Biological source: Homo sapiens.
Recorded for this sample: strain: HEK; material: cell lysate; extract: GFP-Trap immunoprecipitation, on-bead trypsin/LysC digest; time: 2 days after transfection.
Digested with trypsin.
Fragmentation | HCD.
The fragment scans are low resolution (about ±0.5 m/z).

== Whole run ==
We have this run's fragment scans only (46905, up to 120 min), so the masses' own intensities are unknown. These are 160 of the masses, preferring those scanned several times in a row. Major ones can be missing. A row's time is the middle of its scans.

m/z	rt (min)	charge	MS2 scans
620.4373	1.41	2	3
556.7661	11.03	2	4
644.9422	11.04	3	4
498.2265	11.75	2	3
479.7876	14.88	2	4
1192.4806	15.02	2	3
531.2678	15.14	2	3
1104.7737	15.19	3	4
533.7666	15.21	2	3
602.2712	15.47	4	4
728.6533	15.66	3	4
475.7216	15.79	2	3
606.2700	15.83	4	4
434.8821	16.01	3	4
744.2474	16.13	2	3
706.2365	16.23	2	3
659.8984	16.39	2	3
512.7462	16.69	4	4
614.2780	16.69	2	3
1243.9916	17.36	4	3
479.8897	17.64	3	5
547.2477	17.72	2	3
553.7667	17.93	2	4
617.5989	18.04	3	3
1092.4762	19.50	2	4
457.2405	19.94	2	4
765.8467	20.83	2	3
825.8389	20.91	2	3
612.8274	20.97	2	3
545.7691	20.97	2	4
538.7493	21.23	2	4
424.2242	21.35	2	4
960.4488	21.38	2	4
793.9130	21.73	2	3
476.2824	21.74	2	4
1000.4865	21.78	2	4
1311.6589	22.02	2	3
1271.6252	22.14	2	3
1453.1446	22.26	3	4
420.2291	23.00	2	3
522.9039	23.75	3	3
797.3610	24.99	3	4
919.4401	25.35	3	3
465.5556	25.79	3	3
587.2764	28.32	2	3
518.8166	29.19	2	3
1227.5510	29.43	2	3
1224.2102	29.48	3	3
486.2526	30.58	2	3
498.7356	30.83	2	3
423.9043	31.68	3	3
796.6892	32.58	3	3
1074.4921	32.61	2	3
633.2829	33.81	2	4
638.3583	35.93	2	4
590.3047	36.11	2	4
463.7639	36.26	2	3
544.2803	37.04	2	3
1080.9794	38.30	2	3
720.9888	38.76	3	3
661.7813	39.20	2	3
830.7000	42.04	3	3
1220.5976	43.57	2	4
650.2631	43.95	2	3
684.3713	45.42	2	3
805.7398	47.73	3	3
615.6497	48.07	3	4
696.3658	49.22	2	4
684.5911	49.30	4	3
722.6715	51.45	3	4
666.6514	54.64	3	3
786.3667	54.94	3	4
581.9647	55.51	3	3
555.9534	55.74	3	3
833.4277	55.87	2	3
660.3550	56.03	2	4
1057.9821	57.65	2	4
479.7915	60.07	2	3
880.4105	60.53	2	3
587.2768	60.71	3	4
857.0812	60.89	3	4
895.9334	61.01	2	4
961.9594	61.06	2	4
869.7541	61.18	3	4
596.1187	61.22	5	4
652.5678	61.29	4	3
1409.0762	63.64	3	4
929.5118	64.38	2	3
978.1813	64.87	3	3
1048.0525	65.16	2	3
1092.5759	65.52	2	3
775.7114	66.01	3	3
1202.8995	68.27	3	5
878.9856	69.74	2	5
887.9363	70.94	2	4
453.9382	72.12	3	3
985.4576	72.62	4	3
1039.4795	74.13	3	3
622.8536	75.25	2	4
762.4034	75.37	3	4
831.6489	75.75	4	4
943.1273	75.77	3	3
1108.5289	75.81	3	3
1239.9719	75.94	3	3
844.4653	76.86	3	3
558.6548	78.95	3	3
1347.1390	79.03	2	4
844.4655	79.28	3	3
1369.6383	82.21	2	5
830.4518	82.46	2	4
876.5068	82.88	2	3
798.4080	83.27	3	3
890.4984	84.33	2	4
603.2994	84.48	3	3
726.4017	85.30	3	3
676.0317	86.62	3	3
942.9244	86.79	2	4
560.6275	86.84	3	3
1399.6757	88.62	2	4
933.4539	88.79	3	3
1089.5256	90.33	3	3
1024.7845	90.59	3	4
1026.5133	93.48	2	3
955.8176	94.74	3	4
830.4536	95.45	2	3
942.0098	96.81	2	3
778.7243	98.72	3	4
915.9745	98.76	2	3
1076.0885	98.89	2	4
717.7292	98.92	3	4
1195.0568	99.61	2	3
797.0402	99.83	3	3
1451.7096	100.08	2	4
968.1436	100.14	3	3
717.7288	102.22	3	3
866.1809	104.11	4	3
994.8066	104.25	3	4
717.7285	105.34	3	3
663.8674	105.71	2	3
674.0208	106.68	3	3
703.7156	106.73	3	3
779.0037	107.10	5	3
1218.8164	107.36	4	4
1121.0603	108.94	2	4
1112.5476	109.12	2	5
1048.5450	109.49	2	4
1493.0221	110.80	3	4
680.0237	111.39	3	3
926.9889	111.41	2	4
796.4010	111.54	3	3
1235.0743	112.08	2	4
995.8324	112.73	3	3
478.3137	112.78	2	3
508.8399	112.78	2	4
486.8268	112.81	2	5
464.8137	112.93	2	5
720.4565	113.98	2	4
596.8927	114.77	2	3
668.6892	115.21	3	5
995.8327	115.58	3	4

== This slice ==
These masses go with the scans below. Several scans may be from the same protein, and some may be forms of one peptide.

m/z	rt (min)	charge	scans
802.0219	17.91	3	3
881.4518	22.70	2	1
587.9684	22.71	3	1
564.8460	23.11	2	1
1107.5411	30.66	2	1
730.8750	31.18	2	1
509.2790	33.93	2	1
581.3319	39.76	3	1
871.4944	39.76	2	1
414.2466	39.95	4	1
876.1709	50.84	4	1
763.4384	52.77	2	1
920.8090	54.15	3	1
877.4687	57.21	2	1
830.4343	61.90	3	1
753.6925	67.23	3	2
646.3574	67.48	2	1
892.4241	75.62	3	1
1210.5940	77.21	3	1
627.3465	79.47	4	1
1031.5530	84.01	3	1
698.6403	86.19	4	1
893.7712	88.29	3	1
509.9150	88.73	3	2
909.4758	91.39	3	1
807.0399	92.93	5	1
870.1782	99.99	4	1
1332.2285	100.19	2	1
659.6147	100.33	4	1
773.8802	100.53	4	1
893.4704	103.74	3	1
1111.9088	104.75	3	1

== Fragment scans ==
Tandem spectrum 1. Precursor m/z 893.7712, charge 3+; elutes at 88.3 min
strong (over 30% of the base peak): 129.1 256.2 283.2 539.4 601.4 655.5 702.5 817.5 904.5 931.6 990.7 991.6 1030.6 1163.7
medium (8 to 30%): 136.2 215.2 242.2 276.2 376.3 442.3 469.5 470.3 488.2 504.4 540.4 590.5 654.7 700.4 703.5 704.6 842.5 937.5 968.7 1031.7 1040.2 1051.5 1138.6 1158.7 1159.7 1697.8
ID: AAIVDMVPGKPMCVESFSDYPPLGR
Assignment confidence: fairly confident
Source protein: Elongation factor 1-alpha 1 (EEF1A1, P68104) (or a close relative)
Marked peaks: 136.2 = imm Y | 215.2 = y2-NH3 | 256.2 = b3 | 442.3 = y4 | 470.3 = b5 | 539.4 = y5 | 601.4 = b6 | 700.4 = b7 | 702.5 = y6 | 703.5 = y6+i | 817.5 = y7 | 904.5 = y8 | 990.7 = y18²⁺ | 1040.2 = y19²⁺ | 1051.5 = y9 | 1138.6 = y10 | 1697.8 = y15

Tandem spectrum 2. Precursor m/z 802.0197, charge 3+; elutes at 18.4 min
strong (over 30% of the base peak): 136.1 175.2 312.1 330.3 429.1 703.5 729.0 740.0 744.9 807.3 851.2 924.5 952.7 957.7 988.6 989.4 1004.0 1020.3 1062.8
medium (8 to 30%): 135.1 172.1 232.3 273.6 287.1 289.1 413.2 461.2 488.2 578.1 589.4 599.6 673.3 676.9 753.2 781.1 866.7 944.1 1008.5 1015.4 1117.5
ID: no confident match

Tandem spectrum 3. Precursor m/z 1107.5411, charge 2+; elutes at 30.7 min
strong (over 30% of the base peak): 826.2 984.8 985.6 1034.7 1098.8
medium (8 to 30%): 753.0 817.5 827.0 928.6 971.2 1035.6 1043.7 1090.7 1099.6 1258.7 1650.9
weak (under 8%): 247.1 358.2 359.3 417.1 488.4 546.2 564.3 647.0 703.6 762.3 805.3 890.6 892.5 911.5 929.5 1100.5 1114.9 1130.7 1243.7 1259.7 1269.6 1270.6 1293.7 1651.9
ID: MDSTEPPYSQK[+14.0157]RYEEIVK
Assignment confidence: doubtful
Runners-up: MDSTEPPYSQKR[+14.0157]YEEIVK (doubtful)
Localization is not certain.
Source protein: Elongation factor 1-alpha 1 (EEF1A1, P68104) (or a close relative), if the peptide is right
Marked peaks, assuming the first: 247.1 = b2 | 359.3 = y3 | 417.1 = b4-H2O | 488.4 = y4 | 546.2 = b5-H2O | 564.3 = b5 | 762.3 = y6-H2O | 826.2 = y13²⁺ | 890.6 = y14²⁺ | 928.6 = b15²⁺ | 984.8 = y16²⁺ | 1034.7 = b17²⁺ | 1098.8 = parent-H2O²⁺ | 1293.7 = y10 | 1650.9 = y13 | 1651.9 = y13+i

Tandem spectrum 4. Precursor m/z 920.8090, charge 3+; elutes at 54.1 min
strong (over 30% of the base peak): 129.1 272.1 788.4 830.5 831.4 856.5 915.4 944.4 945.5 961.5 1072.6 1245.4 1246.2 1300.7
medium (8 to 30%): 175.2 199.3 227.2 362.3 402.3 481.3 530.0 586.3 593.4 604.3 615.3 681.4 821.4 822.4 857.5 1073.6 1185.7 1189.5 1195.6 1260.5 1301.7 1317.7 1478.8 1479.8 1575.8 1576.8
ID: RDPPNGPNLPMATVDIKNPEITTNR
Assignment confidence: confident
Source protein: Actin nucleation-promoting factor WASL (WASL, O00401)
Marked peaks: 129.1 = a1 | 175.2 = y1 | 272.1 = b2 | 481.3 = b9²⁺ | 530.0 = b10²⁺ | 586.3 = y5-H2O | 593.4 = y10²⁺ | 604.3 = y5 | 681.4 = b13²⁺ | 788.4 = b15²⁺ | 830.5 = y7 | 831.4 = y7+i | 944.4 = y8 | 945.5 = y8+i | 961.5 = b9 | 1072.6 = y9 | 1073.6 = y9+i | 1185.7 = y10 | 1189.5 = b11 | 1245.4 = y23²⁺ | 1260.5 = b12 | 1300.7 = y11 | 1301.7 = y11+i | 1575.8 = b15 | 1576.8 = b15+i

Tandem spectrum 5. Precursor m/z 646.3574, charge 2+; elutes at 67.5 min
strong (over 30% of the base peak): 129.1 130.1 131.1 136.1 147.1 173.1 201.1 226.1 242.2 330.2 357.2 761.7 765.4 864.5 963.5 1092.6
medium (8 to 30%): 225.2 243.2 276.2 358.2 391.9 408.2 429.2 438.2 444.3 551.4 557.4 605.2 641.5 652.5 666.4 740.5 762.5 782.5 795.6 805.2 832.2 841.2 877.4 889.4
ID: AQLMQYLSLPK
Assignment confidence: tentative
Source protein: Uncharacterized protein C22orf42 (C22orf42, Q6IC83), if the peptide is right
Marked peaks: 129.1 = y1-H2O | 136.1 = imm Y | 147.1 = y1 | 226.1 = y2-H2O | 357.2 = y3 | 444.3 = y4 or b4 | 557.4 = y5 | 1092.6 = y9

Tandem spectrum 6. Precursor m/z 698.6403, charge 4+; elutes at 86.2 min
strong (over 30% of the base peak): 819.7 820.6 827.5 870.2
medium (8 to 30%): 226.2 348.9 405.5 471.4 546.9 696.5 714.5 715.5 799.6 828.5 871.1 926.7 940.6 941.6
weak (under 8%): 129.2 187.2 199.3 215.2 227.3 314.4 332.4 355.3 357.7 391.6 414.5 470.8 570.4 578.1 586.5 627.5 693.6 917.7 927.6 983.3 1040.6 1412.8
ID: RVTNVGSLLLTPQENESLFTFLGKK
Assignment confidence: confident
Source protein: Actin nucleation-promoting factor WASL (WASL, O00401)
Marked peaks: 332.4 = y3 | 348.9 = b7-H2O²⁺ | 357.7 = b7²⁺ | 405.5 = b8-H2O²⁺ | 414.5 = b8²⁺ | 470.8 = b9²⁺ | 471.4 = b4 | 546.9 = y14³⁺ | 570.4 = b5 | 578.1 = b11²⁺ | 627.5 = b6 | 693.6 = y6 | 696.5 = b7-H2O | 714.5 = b7 | 715.5 = b7+i | 799.6 = a8 | 819.7 = y14²⁺ | 827.5 = b8 | 828.5 = b8+i | 870.2 = y15²⁺ | 917.7 = y16-H2O²⁺ | 926.7 = y16²⁺ | 940.6 = b9 | 941.6 = b9+i | 983.3 = y17²⁺ | 1040.6 = y9 | 1412.8 = y12

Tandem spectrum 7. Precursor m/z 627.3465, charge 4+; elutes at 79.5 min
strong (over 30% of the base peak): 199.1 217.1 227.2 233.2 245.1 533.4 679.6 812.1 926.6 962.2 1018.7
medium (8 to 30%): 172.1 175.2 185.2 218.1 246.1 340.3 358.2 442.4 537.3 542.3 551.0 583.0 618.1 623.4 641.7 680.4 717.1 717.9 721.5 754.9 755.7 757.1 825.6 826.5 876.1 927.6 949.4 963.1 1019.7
ID: MLLIIATTHADIMHLTDSVVRR
Assignment confidence: confident
Source protein: Nucleoporin NUP188 (NUP188, Q5SRE5)
Marked peaks: 175.2 = y1 | 217.1 = a2 | 227.2 = b2-H2O | 245.1 = b2 | 340.3 = b3-H2O | 358.2 = b3 | 533.4 = b10²⁺ | 551.0 = y14³⁺ | 618.1 = y16³⁺ | 641.7 = y17³⁺ | 679.6 = y18³⁺ | 717.1 = y19³⁺ | 721.5 = y12²⁺ | 754.9 = y20³⁺ | 757.1 = y13²⁺ | 825.6 = y14²⁺ | 876.1 = y15²⁺ | 926.6 = y16²⁺ | 962.2 = y17²⁺ | 1018.7 = y18²⁺

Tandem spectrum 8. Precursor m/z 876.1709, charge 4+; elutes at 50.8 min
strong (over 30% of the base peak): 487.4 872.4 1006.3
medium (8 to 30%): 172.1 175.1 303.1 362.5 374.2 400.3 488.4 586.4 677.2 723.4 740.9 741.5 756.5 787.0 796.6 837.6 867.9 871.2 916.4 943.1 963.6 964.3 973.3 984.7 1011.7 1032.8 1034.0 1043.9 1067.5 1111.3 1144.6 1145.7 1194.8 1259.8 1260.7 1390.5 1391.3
ID: NGMAIIRPPGHHAQHSLMDGYCMFNHVAVAAR
Assignment confidence: fairly confident
Source protein: Protein deacetylase HDAC6 (HDAC6, Q9UBN7)
Marked peaks: 172.1 = b2 | 175.1 = y1 | 303.1 = b3 | 362.5 = y7²⁺ | 374.2 = b4 | 487.4 = y5 | 488.4 = y5+i | 586.4 = y6 | 677.2 = b13²⁺ | 723.4 = y7 | 740.9 = b14²⁺ | 756.5 = b7 | 787.0 = y21³⁺ | 796.6 = b22³⁺ | 837.6 = y8 | 916.4 = y25³⁺ | 943.1 = y17²⁺ | 984.7 = y9 | 1011.7 = y18²⁺ | 1032.8 = b19²⁺ | 1043.9 = y28³⁺ | 1111.3 = y20²⁺ | 1144.6 = b11 | 1145.7 = b11+i | 1259.8 = b23²⁺ | 1390.5 = b25²⁺

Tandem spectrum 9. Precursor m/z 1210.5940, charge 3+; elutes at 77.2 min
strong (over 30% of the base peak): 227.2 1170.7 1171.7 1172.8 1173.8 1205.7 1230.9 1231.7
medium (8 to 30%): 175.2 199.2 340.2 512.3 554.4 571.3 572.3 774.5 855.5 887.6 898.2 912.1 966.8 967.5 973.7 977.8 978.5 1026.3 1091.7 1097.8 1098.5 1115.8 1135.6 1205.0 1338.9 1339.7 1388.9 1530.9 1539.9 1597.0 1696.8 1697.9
ID: ILIVDWDVHHGNGTQHMFEDDPSVLYVSLHR
Assignment confidence: confident
Source protein: Protein deacetylase HDAC6 (HDAC6, Q9UBN7)
Marked peaks: 175.2 = y1 | 199.2 = a2 | 227.2 = b2 | 340.2 = b3 | 512.3 = y4 | 554.4 = b5 | 774.5 = y6 | 855.5 = b7 | 887.6 = y7 | 912.1 = b16²⁺ | 977.8 = b17²⁺ | 1026.3 = y26³⁺ | 1091.7 = b9 | 1097.8 = y28³⁺ | 1115.8 = b19²⁺ or y19²⁺ | 1135.6 = y29³⁺ | 1170.7 = y10 | 1171.7 = y10+i | 1230.9 = b21²⁺ | 1338.9 = y23²⁺ | 1539.9 = b14-H2O

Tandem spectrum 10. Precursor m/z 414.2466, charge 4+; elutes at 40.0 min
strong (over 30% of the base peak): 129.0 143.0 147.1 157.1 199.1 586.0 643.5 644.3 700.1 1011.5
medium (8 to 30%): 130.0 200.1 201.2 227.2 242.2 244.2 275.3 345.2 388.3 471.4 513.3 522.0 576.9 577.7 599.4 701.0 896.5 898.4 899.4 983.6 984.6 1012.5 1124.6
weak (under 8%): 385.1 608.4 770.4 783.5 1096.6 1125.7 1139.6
ID: AALLDQIREGAQLKK
Assignment confidence: confident
Source protein: Actin nucleation-promoting factor WASL (WASL, O00401)
Marked peaks: 129.0 = y1-H2O | 143.0 = b2 | 147.1 = y1 | 275.3 = y2 | 388.3 = y3 | 513.3 = y9-NH3²⁺ or y9-H2O²⁺ | 522.0 = y9²⁺ | 576.9 = y10-H2O²⁺ | 586.0 = y10²⁺ | 643.5 = y11²⁺ | 700.1 = y12²⁺

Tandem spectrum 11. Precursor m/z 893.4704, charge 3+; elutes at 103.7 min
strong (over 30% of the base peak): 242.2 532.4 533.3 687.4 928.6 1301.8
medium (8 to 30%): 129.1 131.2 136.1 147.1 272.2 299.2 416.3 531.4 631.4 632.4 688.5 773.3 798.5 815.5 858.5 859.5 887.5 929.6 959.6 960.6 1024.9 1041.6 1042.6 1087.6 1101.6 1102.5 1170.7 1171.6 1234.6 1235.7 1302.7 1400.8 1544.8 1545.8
ID: LRFDGALNVDLTEFQTNLVPYPR
Assignment confidence: fairly confident
Source protein: Tubulin alpha-1B chain (TUBA1B, P68363) (or a close relative)
Marked peaks: 136.1 = imm Y | 242.2 = a2 | 272.2 = y2 | 532.4 = y4 or b4 | 631.4 = y5 | 632.4 = y5+i | 773.3 = b7 | 858.5 = y7 | 859.5 = y7+i | 887.5 = b8 | 959.6 = y8 | 960.6 = y8+i | 1024.9 = b18²⁺ | 1087.6 = y9 | 1101.6 = b10 | 1102.5 = b10+i | 1234.6 = y10 | 1235.7 = y10+i

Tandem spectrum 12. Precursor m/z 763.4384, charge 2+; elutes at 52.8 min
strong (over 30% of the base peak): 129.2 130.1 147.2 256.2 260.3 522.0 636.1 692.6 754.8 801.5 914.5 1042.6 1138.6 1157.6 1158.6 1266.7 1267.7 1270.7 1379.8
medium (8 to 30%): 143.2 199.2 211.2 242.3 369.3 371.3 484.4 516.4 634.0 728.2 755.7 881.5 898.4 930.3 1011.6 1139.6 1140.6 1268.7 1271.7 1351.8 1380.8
Against scan 10, the neutral mass is about 128.10 Da lighter. Shared peaks include that scan's b2 and y1. Moved by the same mass, divided by the ion's charge: that scan's y3 to 260.3 (y2 here), y10²⁺ to 522.0 (y9²⁺ here), y12²⁺ to 636.1 (y11²⁺ here).
ID: AALLDQIREGAQLK
Assignment confidence: confident
Source protein: Actin nucleation-promoting factor WASL (WASL, O00401)
Marked peaks: 129.2 = y1-H2O | 143.2 = b2 | 147.2 = y1 | 242.3 = y2-H2O | 256.2 = b3 | 260.3 = y2 | 369.3 = b4 | 484.4 = b5 | 516.4 = y5 | 522.0 = y9²⁺ | 634.0 = b12²⁺ | 636.1 = y11²⁺ | 692.6 = y12²⁺ | 728.2 = y13²⁺ | 754.8 = parent-H2O²⁺ | 801.5 = y7 | 881.5 = b8 | 914.5 = y8 | 1042.6 = y9 | 1138.6 = b11 | 1157.6 = y10 | 1158.6 = y10+i | 1266.7 = b12 | 1267.7 = b12+i | 1270.7 = y11 | 1271.7 = y11+i | 1351.8 = a13 | 1379.8 = b13 | 1380.8 = b13+i

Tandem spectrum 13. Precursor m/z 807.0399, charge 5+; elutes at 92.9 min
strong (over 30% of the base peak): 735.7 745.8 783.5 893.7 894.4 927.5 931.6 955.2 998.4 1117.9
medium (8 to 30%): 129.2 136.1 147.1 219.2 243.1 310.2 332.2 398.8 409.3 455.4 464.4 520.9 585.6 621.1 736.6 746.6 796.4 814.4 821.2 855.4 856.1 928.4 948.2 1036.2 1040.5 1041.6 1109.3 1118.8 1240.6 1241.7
ID: KD[-18.0106]GNASGTTLLEALDCILPPTRPTDKPLRLPLQDVYK
Assignment confidence: doubtful
Runners-up: KDGNAS[-18.0106]GTTLLEALDCILPPTRPTDKPLRLPLQDVYK (doubtful); KDGNASGT[-18.0106]TLLEALDCILPPTRPTDKPLRLPLQDVYK (doubtful); KDGNASGTT[-18.0106]LLEALDCILPPTRPTDKPLRLPLQDVYK (doubtful)
Localization is not certain.
Source protein: Elongation factor 1-alpha 1 (EEF1A1, P68104) (or a close relative), if the peptide is right
Marked peaks, assuming the first: 129.2 = y1-H2O | 136.1 = imm Y | 147.1 = y1 | 310.2 = y2 | 409.3 = y3 | 464.4 = b10²⁺ | 520.9 = b11²⁺ | 585.6 = b12²⁺ | 621.1 = b13²⁺ | 735.7 = y12²⁺ | 745.8 = y19³⁺ | 783.5 = y20³⁺ | 796.4 = b9-H2O | 814.4 = b9 | 821.2 = y21³⁺ | 855.4 = y22³⁺ | 893.7 = y23³⁺ | 927.5 = b10 | 928.4 = b10+i | 931.6 = y24³⁺ | 948.2 = b19²⁺ | 955.2 = y25³⁺ | 1040.5 = b11 | 1041.6 = b11+i | 1117.9 = y19²⁺ | 1240.6 = b13 | 1241.7 = b35³⁺

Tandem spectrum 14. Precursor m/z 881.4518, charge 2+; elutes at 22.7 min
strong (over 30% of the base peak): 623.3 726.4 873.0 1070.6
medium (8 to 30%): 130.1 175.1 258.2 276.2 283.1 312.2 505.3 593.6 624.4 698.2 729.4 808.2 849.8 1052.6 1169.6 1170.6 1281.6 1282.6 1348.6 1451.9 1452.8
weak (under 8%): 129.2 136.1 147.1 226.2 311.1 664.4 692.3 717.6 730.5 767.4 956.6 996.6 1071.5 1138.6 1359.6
ID: FYGPQVNNISHTKEK
Assignment confidence: confident
Source protein: Actin nucleation-promoting factor WASL (WASL, O00401)
Marked peaks: 129.2 = y1-H2O | 130.1 = y1-NH3 | 136.1 = imm Y | 147.1 = y1 | 258.2 = y2-H2O | 276.2 = y2 | 283.1 = a2 | 311.1 = b2 | 505.3 = y4 | 664.4 = a6 | 692.3 = b6 | 698.2 = y12²⁺ | 717.6 = y13-H2O²⁺ | 726.4 = y13²⁺ | 729.4 = y6 | 730.5 = y6+i | 808.2 = y14²⁺ | 956.6 = y8 | 1052.6 = y9-H2O | 1070.6 = y9 | 1071.5 = y9+i | 1169.6 = y10 | 1170.6 = y10+i | 1451.9 = y13

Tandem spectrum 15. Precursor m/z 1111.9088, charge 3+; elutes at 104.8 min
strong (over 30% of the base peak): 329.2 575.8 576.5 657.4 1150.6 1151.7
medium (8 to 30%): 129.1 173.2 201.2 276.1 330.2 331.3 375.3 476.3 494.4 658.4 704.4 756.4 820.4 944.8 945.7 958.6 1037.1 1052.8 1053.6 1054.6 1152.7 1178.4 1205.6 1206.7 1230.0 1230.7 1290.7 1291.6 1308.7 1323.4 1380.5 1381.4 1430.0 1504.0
ID: SIQFVDWCPTGFKVGINYQPPTVVPGGDLAK
Assignment confidence: fairly confident
Source protein: Tubulin alpha-1B chain (TUBA1B, P68363) (or a close relative)
Marked peaks: 129.1 = y1-H2O | 173.2 = a2 | 201.2 = b2 | 329.2 = b3 | 476.3 = b4 | 575.8 = y12²⁺ | 657.4 = y7 | 658.4 = y7+i | 756.4 = y8 | 820.4 = y24³⁺ | 1053.6 = y11 | 1054.6 = y11+i | 1150.6 = y12 | 1151.7 = y12+i | 1178.4 = y23²⁺ | 1230.0 = y24²⁺ | 1380.5 = y26²⁺ | 1430.0 = y27²⁺

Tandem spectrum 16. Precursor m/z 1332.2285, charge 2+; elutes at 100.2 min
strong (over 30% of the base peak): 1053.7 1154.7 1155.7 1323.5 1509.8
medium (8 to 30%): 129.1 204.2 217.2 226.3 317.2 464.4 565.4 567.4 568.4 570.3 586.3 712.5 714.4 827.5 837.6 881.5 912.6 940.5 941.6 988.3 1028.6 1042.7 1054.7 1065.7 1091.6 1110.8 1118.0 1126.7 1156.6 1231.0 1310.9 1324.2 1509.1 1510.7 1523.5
Against scan 6, this peptide measures about 128.09 Da lighter. The peaks in common include scan 6's b5, b7, b8 and b9. Moved by the same mass: scan 6's y3 to 204.2 (y2 here), y6 to 565.4 (y5 here).
ID: RVTNVGSLLLTPQENESLFTFLGK
Assignment confidence: confident
Source protein: Actin nucleation-promoting factor WASL (WASL, O00401)
Marked peaks: 129.1 = a1 or y1-H2O | 204.2 = y2 | 317.2 = y3 | 464.4 = y4 | 565.4 = y5 | 570.3 = b5 | 712.5 = y6 | 714.4 = b7 | 827.5 = b8 | 912.6 = y8 or a9 | 940.5 = b9 | 941.6 = b9+i | 1053.7 = b10 | 1054.7 = b10+i | 1126.7 = a11 | 1154.7 = b11 | 1155.7 = y10 | 1156.6 = y10+i | 1323.5 = parent-H2O²⁺ | 1509.8 = y13 | 1510.7 = y13+i

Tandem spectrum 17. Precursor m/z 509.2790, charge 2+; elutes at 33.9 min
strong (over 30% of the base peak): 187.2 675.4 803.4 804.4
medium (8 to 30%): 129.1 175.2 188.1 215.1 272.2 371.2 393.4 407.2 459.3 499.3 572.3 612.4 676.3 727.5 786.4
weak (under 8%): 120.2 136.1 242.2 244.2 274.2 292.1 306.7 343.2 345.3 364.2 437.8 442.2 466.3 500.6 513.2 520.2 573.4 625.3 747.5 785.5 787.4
ID: TLQCLNAVR
Assignment confidence: fairly confident
Source protein: Nucleoporin NUP188 (NUP188, Q5SRE5)
Marked peaks: 175.2 = y1 | 187.2 = a2 | 215.1 = b2 | 274.2 = y2 | 343.2 = b3 | 345.3 = y3 | 442.2 = y4-NH3 | 459.3 = y4 | 572.3 = y5 | 573.4 = y5+i | 675.4 = y6 | 676.3 = y6+i | 785.5 = y7-H2O | 786.4 = y7-NH3 | 787.4 = y7-NH3+i | 803.4 = y7 | 804.4 = y7+i

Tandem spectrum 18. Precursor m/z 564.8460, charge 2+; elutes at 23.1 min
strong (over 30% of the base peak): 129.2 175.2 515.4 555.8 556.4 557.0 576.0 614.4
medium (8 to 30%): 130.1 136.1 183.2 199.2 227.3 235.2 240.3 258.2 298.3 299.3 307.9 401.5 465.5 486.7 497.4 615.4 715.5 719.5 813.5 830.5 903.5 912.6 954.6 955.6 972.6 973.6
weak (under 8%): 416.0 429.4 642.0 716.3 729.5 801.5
ID: KAVTDLLGRR
Assignment confidence: confident
Source protein: Actin nucleation-promoting factor WASL (WASL, O00401)
Marked peaks: 175.2 = y1 | 183.2 = b2-NH3 | 258.2 = b5²⁺ | 299.3 = b3 | 307.9 = y5²⁺ | 416.0 = y7²⁺ | 465.5 = y8²⁺ | 497.4 = b5-H2O | 515.4 = b5 | 555.8 = parent-H2O²⁺ | 614.4 = y5 | 615.4 = y5+i | 729.5 = y6 | 813.5 = y7-NH3 | 830.5 = y7 | 912.6 = y8-NH3 | 954.6 = b9 | 955.6 = b9+i

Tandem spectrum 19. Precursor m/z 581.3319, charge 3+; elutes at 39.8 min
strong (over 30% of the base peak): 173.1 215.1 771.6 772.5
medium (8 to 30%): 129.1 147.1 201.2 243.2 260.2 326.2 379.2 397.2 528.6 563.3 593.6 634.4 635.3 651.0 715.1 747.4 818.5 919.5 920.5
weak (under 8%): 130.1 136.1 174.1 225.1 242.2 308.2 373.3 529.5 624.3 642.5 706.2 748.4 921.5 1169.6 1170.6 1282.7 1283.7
ID: TVLQDERQSQALILK
Assignment confidence: confident
Source protein: Nucleoporin NUP188 (NUP188, Q5SRE5)
Marked peaks: 129.1 = y1-H2O | 147.1 = y1 | 173.1 = a2 | 201.2 = b2 | 242.2 = y2-H2O | 243.2 = y2-NH3 | 260.2 = y2 | 373.3 = y3 | 593.6 = y10²⁺ or b10²⁺ | 651.0 = y11²⁺ | 715.1 = y12²⁺ | 771.6 = y13²⁺ | 1282.7 = y11-H2O

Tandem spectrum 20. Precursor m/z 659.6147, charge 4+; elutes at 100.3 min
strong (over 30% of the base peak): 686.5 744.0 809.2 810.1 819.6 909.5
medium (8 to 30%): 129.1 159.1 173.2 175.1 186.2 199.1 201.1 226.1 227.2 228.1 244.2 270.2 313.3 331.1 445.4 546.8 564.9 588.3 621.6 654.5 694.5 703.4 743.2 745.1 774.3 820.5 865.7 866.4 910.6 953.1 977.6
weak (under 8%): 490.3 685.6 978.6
ID: VTNVGSLLLTPQENESLFTFLGKK
Assignment confidence: tentative
Source protein: Actin nucleation-promoting factor WASL (WASL, O00401), if the peptide is right
Marked peaks: 129.1 = y1-H2O | 173.2 = a2 | 201.1 = b2 | 445.4 = y4 | 546.8 = y14³⁺ | 819.6 = y14²⁺

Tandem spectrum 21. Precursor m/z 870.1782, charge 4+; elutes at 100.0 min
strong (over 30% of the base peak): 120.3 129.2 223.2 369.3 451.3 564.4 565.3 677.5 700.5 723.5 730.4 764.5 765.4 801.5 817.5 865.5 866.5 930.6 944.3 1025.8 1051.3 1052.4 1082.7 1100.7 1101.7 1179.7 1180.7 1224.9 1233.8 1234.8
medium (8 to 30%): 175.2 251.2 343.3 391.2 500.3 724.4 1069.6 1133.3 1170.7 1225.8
ID: KLADQCTGLQGFLVFHSFGGGTGSGFTSLLM[+15.9949]ER
Assignment confidence: fairly confident
Source protein: Tubulin alpha-1B chain (TUBA1B, P68363) (or a close relative)
Marked peaks: 120.3 = imm F | 175.2 = y1 | 451.3 = y3 | 564.4 = y4 | 565.3 = y4+i | 677.5 = y5 | 764.5 = y6 | 765.4 = y6+i | 865.5 = y7 | 866.5 = y7+i | 930.6 = b9 | 1025.8 = b19²⁺ | 1069.6 = y9 | 1082.7 = b21²⁺ | 1133.3 = b22²⁺ | 1233.8 = b25²⁺

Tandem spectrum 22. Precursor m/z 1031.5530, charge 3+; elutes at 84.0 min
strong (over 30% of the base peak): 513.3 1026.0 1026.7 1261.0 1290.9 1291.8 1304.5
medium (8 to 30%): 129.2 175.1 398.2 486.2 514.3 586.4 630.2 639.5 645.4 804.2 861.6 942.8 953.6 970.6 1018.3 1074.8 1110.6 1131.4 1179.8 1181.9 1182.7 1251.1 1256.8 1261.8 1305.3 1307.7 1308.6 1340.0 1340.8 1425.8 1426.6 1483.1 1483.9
ID: KDGNASGTTLLEALDCILPPTRPTDKPLR
Assignment confidence: fairly confident
Source protein: Elongation factor 1-alpha 1 (EEF1A1, P68104) (or a close relative)
Marked peaks: 175.1 = y1 | 398.2 = b4-NH3 | 486.2 = b5 | 513.3 = y4 | 514.3 = y4+i | 630.2 = b7 | 639.5 = y11²⁺ | 804.2 = y14²⁺ | 861.6 = y15²⁺ | 953.6 = y17²⁺ | 1018.3 = y18²⁺ | 1074.8 = y19²⁺ | 1131.4 = y20²⁺ | 1181.9 = y21²⁺ | 1261.0 = y23²⁺ | 1290.9 = b25²⁺ | 1304.5 = y24²⁺ | 1340.0 = y25²⁺ | 1425.8 = y27²⁺ | 1483.1 = y28²⁺

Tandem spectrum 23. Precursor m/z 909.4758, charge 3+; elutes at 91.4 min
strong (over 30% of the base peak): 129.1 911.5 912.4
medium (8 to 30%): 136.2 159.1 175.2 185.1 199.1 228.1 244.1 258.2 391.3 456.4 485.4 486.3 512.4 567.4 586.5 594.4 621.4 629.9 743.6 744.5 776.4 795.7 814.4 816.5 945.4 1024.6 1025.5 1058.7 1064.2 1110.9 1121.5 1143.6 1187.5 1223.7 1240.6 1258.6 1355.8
ID: KDGNASGTTLLEALDCILPPTRPTDK
Assignment confidence: fairly confident
Source protein: Elongation factor 1-alpha 1 (EEF1A1, P68104) (or a close relative)
Marked peaks: 129.1 = y1-H2O | 244.1 = b2 or y2-H2O | 456.4 = y8²⁺ | 594.4 = b12²⁺ | 629.9 = b13²⁺ | 743.6 = b15²⁺ | 795.7 = b16²⁺ | 814.4 = y7 | 911.5 = y8 | 912.4 = y8+i | 945.4 = b10 | 1024.6 = y9 | 1025.5 = y9+i | 1121.5 = y21²⁺ | 1187.5 = b12 | 1223.7 = y11-NH3 | 1240.6 = y11 | 1258.6 = b13 | 1355.8 = y12

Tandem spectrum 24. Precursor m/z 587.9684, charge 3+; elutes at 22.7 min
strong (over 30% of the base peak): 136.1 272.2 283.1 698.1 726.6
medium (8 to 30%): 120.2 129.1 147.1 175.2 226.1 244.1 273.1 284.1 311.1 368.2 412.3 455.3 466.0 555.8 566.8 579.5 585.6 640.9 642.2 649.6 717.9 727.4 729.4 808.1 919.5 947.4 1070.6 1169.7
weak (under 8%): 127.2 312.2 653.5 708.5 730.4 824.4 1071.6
The same neutral mass as scan 14, at another charge and at about the same time. The peaks in common include that scan's b2, y1, y6, y9, y10, y12²⁺, y13²⁺ and y14²⁺.
ID: FYGPQVNNISHTKEK
Assignment confidence: confident
Source protein: Actin nucleation-promoting factor WASL (WASL, O00401)
Marked peaks: 120.2 = imm F | 129.1 = y1-H2O | 136.1 = imm Y | 147.1 = y1 | 283.1 = a2 | 311.1 = b2 | 368.2 = b3 | 466.0 = y12³⁺ | 585.6 = y10²⁺ | 642.2 = y5 | 649.6 = y11²⁺ | 698.1 = y12²⁺ | 726.6 = y13²⁺ | 729.4 = y6 | 730.4 = y6+i | 808.1 = y14²⁺ | 824.4 = y7-H2O | 1070.6 = y9 | 1071.6 = y9+i | 1169.7 = y10

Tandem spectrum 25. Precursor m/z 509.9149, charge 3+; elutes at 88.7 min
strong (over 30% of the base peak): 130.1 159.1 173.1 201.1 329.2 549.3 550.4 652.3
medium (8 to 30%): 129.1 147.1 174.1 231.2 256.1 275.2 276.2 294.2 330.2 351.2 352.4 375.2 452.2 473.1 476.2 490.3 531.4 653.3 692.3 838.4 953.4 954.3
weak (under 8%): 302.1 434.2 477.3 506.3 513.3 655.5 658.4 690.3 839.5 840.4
Compared with scan 15, this peptide measures about 1805.98 Da lighter. Shared peaks include scan 15's b2, b3 and b4. Shifted by that mass, divided by the ion's charge: that scan's y23²⁺ to 275.2 (y5²⁺ here).
ID: SIQFVDWCPTGFK
Assignment confidence: fairly confident
Source protein: Tubulin alpha-1B chain (TUBA1B, P68363) (or a close relative)
Marked peaks: 129.1 = y1-H2O | 130.1 = y1-NH3 | 147.1 = y1 | 159.1 = imm W | 173.1 = a2 | 201.1 = b2 | 275.2 = y5²⁺ | 294.2 = y2 | 329.2 = b3 | 351.2 = y3 | 352.4 = y3+i | 434.2 = y4-H2O | 452.2 = y4 | 476.2 = b4 | 490.3 = b8²⁺ | 531.4 = y5-H2O | 549.3 = y5 | 550.4 = y5+i | 652.3 = y6 | 653.3 = y6+i | 655.5 = y11-H2O²⁺ | 690.3 = b6 | 838.4 = y7 | 839.5 = y7+i | 953.4 = y8

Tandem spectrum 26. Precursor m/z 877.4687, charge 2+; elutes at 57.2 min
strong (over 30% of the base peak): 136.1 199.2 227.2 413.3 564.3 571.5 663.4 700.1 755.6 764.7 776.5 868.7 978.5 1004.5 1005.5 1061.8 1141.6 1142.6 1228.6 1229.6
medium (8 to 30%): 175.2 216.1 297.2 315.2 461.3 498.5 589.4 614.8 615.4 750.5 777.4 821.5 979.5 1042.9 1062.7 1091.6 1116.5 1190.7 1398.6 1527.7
ID: LIEGLSHEVIVSAACGR
Assignment confidence: fairly confident
Source protein: Protein RCC2 (RCC2, Q9P258)
Marked peaks: 175.2 = y1 | 199.2 = a2 | 227.2 = b2 | 413.3 = b4 | 498.5 = a5 | 564.3 = y6 | 571.5 = y11²⁺ | 614.8 = y12²⁺ | 663.4 = y7 | 700.1 = y14²⁺ | 750.5 = b7 | 764.7 = y15²⁺ | 776.5 = y8 | 777.4 = y8+i | 868.7 = parent-H2O²⁺ | 978.5 = b9 | 979.5 = b9+i | 1004.5 = y10 | 1005.5 = y10+i | 1091.6 = b10 | 1141.6 = y11 | 1142.6 = y11+i | 1190.7 = b11 | 1228.6 = y12 | 1229.6 = y12+i | 1398.6 = y14 | 1527.7 = y15

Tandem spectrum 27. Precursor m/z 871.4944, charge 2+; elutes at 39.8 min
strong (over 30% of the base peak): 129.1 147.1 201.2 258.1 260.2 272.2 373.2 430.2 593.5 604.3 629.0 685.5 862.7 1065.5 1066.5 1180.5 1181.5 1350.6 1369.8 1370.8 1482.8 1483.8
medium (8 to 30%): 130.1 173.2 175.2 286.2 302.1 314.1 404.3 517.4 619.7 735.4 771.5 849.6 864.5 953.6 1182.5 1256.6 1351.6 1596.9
Same neutral mass as scan 19, in a different charge state and at about the same time. The peaks in common include that scan's b2, y1, y2, y3 and y13²⁺.
ID: TVLQDERQSQALILK
Assignment confidence: confident
Source protein: Nucleoporin NUP188 (NUP188, Q5SRE5)
Marked peaks: 129.1 = y1-H2O | 147.1 = y1 | 173.2 = a2 | 201.2 = b2 | 260.2 = y2 | 286.2 = a3 | 314.1 = b3 | 373.2 = y3 | 593.5 = y10²⁺ or b10²⁺ | 629.0 = b11²⁺ | 685.5 = y6 | 771.5 = y13²⁺ | 862.7 = parent-H2O²⁺ | 953.6 = b8-NH3 | 1256.6 = b11 | 1369.8 = b12 | 1370.8 = b12+i | 1482.8 = b13 | 1483.8 = b13+i

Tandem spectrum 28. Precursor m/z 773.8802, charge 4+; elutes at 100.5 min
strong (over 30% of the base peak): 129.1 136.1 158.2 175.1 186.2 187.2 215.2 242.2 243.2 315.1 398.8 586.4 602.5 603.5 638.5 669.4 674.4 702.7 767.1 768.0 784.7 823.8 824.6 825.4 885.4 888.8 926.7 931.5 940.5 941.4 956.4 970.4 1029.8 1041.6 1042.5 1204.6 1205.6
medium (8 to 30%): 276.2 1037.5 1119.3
ID: NAEIGN[+0.9840]KDFELDVLEEAYTTEHWLVR
Assignment confidence: leaning
Runners-up: NAEIGNKDFELDVLEEAYTTEHWLVR selected as M+1 (doubtful)
Either deamidation, or the instrument picked a heavier isotope.
Source protein: Dolichyl-diphosphooligosaccharide--protein glycosyltransferase subunit STT3A (STT3A, P46977)
Marked peaks, assuming the first: 136.1 = imm Y | 175.1 = y1 | 186.2 = b2 | 315.1 = b3 | 638.5 = y10²⁺ | 674.4 = b12²⁺ | 823.8 = y13²⁺ | 940.5 = y7 | 1041.6 = y8 | 1042.5 = y8+i | 1119.3 = b10 | 1204.6 = y9 | 1205.6 = y9+i

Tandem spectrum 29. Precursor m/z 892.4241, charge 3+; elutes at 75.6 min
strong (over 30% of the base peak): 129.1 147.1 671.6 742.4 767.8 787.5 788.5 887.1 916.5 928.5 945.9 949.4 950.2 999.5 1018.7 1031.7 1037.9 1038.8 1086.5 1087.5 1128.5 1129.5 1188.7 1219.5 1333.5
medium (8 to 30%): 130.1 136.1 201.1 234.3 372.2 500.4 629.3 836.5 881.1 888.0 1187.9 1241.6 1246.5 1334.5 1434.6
ID: AYHEQLSVAEITNACFE[-18.0106]PANQMVK
Assignment confidence: doubtful
Runners-up: AYHEQLSVAEIT[-18.0106]NACFEPANQMVK (doubtful)
Localization is not certain.
Source protein: Tubulin alpha-1B chain (TUBA1B, P68363) (or a close relative), if the peptide is right
Marked peaks, assuming the first: 129.1 = y1-H2O | 136.1 = imm Y | 147.1 = y1 | 372.2 = b3 | 500.4 = b9²⁺ | 629.3 = b5 | 671.6 = b12²⁺ | 742.4 = b6 | 787.5 = y7 | 788.5 = y7+i | 928.5 = b8 | 999.5 = b9 | 1086.5 = b20²⁺ | 1128.5 = b10 | 1129.5 = b10+i | 1219.5 = y11 | 1241.6 = b11 | 1333.5 = y12 | 1334.5 = y12+i | 1434.6 = y13

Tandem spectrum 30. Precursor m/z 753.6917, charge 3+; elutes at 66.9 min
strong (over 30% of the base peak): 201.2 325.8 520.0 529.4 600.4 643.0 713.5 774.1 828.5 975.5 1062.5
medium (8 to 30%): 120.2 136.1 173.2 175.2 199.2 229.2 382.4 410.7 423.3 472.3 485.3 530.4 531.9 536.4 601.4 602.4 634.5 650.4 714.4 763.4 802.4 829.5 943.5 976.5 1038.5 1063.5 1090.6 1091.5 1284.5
ID: REHINLGCDMDFDIAGPSIR
Assignment confidence: fairly confident
Source protein: Non-selective voltage-gated ion channel VDAC1 (VDAC1, P21796)
Marked peaks: 120.2 = imm F | 175.2 = y1 | 325.8 = b5²⁺ | 382.4 = b6²⁺ | 410.7 = b7²⁺ | 423.3 = b3 | 472.3 = y4 | 520.0 = b9²⁺ | 529.4 = y5 | 530.4 = y5+i | 536.4 = b4 | 600.4 = y6 | 601.4 = y6+i | 643.0 = b11²⁺ | 650.4 = b5 | 713.5 = y7 | 714.4 = y7+i | 763.4 = b6 | 774.1 = b13²⁺ | 802.4 = b7-H2O | 828.5 = y8 | 829.5 = y8+i | 975.5 = y9 | 976.5 = y9+i | 1038.5 = b9 | 1090.6 = y10 | 1091.5 = y10+i | 1284.5 = b11

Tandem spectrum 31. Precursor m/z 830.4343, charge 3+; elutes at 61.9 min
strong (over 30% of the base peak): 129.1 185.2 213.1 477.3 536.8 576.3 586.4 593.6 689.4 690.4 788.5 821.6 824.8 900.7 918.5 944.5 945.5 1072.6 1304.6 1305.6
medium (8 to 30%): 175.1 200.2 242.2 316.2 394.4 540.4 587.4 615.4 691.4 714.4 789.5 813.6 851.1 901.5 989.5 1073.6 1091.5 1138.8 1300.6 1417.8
Relative to scan 4, this peptide measures about 271.12 Da lighter. The peaks in common include that scan's y1, y8, y9, y10²⁺ and y11. Moved by the same mass, divided by the ion's charge: scan 4's b10²⁺ to 394.4 (b8²⁺ here), b11 to 918.5 (b9 here), b12 to 989.5 (b10 here), b15 to 1304.6 (b13 here).
ID: PPNGPNLPMATVDIKNPEITTNR
Assignment confidence: fairly confident
Source protein: Actin nucleation-promoting factor WASL (WASL, O00401)
Marked peaks: 175.1 = y1 | 394.4 = b8²⁺ | 536.8 = b11-H2O²⁺ or y9²⁺ | 586.4 = b12-H2O²⁺ or y5-H2O | 593.6 = y10²⁺ | 821.6 = b16-H2O²⁺ | 824.8 = parent-H2O³⁺ | 900.7 = y16²⁺ | 918.5 = b9 | 944.5 = y8 | 945.5 = y8+i | 989.5 = b10 | 1072.6 = y9 | 1073.6 = y9+i | 1091.5 = y20²⁺ | 1300.6 = y11 | 1304.6 = b13 | 1305.6 = b13+i | 1417.8 = b14

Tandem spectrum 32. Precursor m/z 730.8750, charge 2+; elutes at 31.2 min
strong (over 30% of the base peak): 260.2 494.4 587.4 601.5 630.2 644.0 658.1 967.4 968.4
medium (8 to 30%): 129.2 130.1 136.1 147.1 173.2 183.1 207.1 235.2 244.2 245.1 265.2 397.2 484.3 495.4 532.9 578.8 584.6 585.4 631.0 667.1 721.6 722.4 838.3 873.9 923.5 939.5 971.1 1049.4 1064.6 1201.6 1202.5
ID: YEQGRFWPHLK
Assignment confidence: confident
Source protein: Protein deacetylase HDAC6 (HDAC6, Q9UBN7)
Marked peaks: 129.2 = y1-H2O | 147.1 = y1 | 260.2 = y2 | 265.2 = a2 | 397.2 = y3 | 484.3 = b7²⁺ | 494.4 = y4 | 495.4 = y4+i | 532.9 = b8²⁺ | 601.5 = b9²⁺ | 658.1 = b10²⁺ | 939.5 = a7 | 967.4 = b7 | 968.4 = b7+i | 1064.6 = b8 | 1201.6 = b9 | 1202.5 = b9+i

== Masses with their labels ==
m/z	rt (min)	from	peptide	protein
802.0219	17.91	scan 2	not assigned	-
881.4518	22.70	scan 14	FYGPQVNNISHTKEK	WASL
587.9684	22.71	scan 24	FYGPQVNNISHTKEK	WASL
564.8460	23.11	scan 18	KAVTDLLGRR	WASL
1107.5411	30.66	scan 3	MDSTEPPYSQK[+14.0157]RYEEIVK (only a guess)	EEF1A1 (or a close relative), if the peptide is right
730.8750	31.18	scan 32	YEQGRFWPHLK	HDAC6
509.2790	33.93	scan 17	TLQCLNAVR	NUP188
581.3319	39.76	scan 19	TVLQDERQSQALILK	NUP188
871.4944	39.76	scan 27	TVLQDERQSQALILK	NUP188
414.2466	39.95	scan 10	AALLDQIREGAQLKK	WASL
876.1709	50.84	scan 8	NGMAIIRPPGHHAQHSLMDGYCMFNHVAVAAR	HDAC6
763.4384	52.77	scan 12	AALLDQIREGAQLK	WASL
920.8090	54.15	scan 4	RDPPNGPNLPMATVDIKNPEITTNR	WASL
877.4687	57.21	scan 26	LIEGLSHEVIVSAACGR	RCC2
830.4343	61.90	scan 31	PPNGPNLPMATVDIKNPEITTNR	WASL
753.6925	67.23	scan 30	REHINLGCDMDFDIAGPSIR	VDAC1
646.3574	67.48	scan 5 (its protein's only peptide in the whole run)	AQLMQYLSLPK (uncertain)	C22orf42, if the peptide is right (rests on one peptide)
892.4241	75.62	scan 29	AYHEQLSVAEITNACFE[-18.0106]PANQMVK (only a guess)	TUBA1B (or a close relative), if the peptide is right
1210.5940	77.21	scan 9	ILIVDWDVHHGNGTQHMFEDDPSVLYVSLHR	HDAC6
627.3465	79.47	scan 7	MLLIIATTHADIMHLTDSVVRR	NUP188
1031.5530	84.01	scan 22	KDGNASGTTLLEALDCILPPTRPTDKPLR	EEF1A1 (or a close relative)
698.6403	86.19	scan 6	RVTNVGSLLLTPQENESLFTFLGKK	WASL
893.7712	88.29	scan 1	AAIVDMVPGKPMCVESFSDYPPLGR	EEF1A1 (or a close relative)
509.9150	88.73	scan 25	SIQFVDWCPTGFK	TUBA1B (or a close relative)
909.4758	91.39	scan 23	KDGNASGTTLLEALDCILPPTRPTDK	EEF1A1 (or a close relative)
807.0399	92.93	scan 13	KD[-18.0106]GNASGTTLLEALDCILPPTRPTDKPLRLPLQDVYK (only a guess)	EEF1A1 (or a close relative), if the peptide is right
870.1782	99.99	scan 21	KLADQCTGLQGFLVFHSFGGGTGSGFTSLLM[+15.9949]ER	TUBA1B (or a close relative)
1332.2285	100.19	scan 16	RVTNVGSLLLTPQENESLFTFLGK	WASL
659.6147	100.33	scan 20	VTNVGSLLLTPQENESLFTFLGKK (uncertain)	WASL, if the peptide is right
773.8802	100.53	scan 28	NAEIGN[+0.9840]KDFELDVLEEAYTTEHWLVR (uncertain)	STT3A
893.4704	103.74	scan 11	LRFDGALNVDLTEFQTNLVPYPR	TUBA1B (or a close relative)
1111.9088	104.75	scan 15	SIQFVDWCPTGFKVGINYQPPTVVPGGDLAK	TUBA1B (or a close relative)

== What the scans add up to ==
- Scans 1, 22 and 23: 3 peptides of Elongation factor 1-alpha 1 (EEF1A1, P68104). These scans cover residues 219-247 and 399-423 of its 462 residues. Each could also come from a close relative. Scans 3 and 13 may belong here too.
- Scans 4, 6, 10, 12, 14, 16, 18, 24 and 31: 8 peptides of Actin nucleation-promoting factor WASL (WASL, O00401). These scans cover residues 13-37, 132-141, 149-188 and 407-421 of its 505 residues. Scan 20 may belong here too.
- Scans 7, 17, 19 and 27: 3 peptides of Nucleoporin NUP188 (NUP188, Q5SRE5). These scans cover residues 110-124, 1109-1130 and 1430-1438 of its 1749 residues.
- Scans 8, 9 and 32: 3 peptides of Protein deacetylase HDAC6 (HDAC6, Q9UBN7). These scans cover residues 205-236, 278-288 and 643-673 of its 1215 residues.
- Scans 11, 15, 21 and 25: 4 peptides of Tubulin alpha-1B chain (TUBA1B, P68363). These scans cover residues 124-156, 242-264 and 340-370 of its 451 residues. Each could also come from a close relative. Scan 29 may belong here too.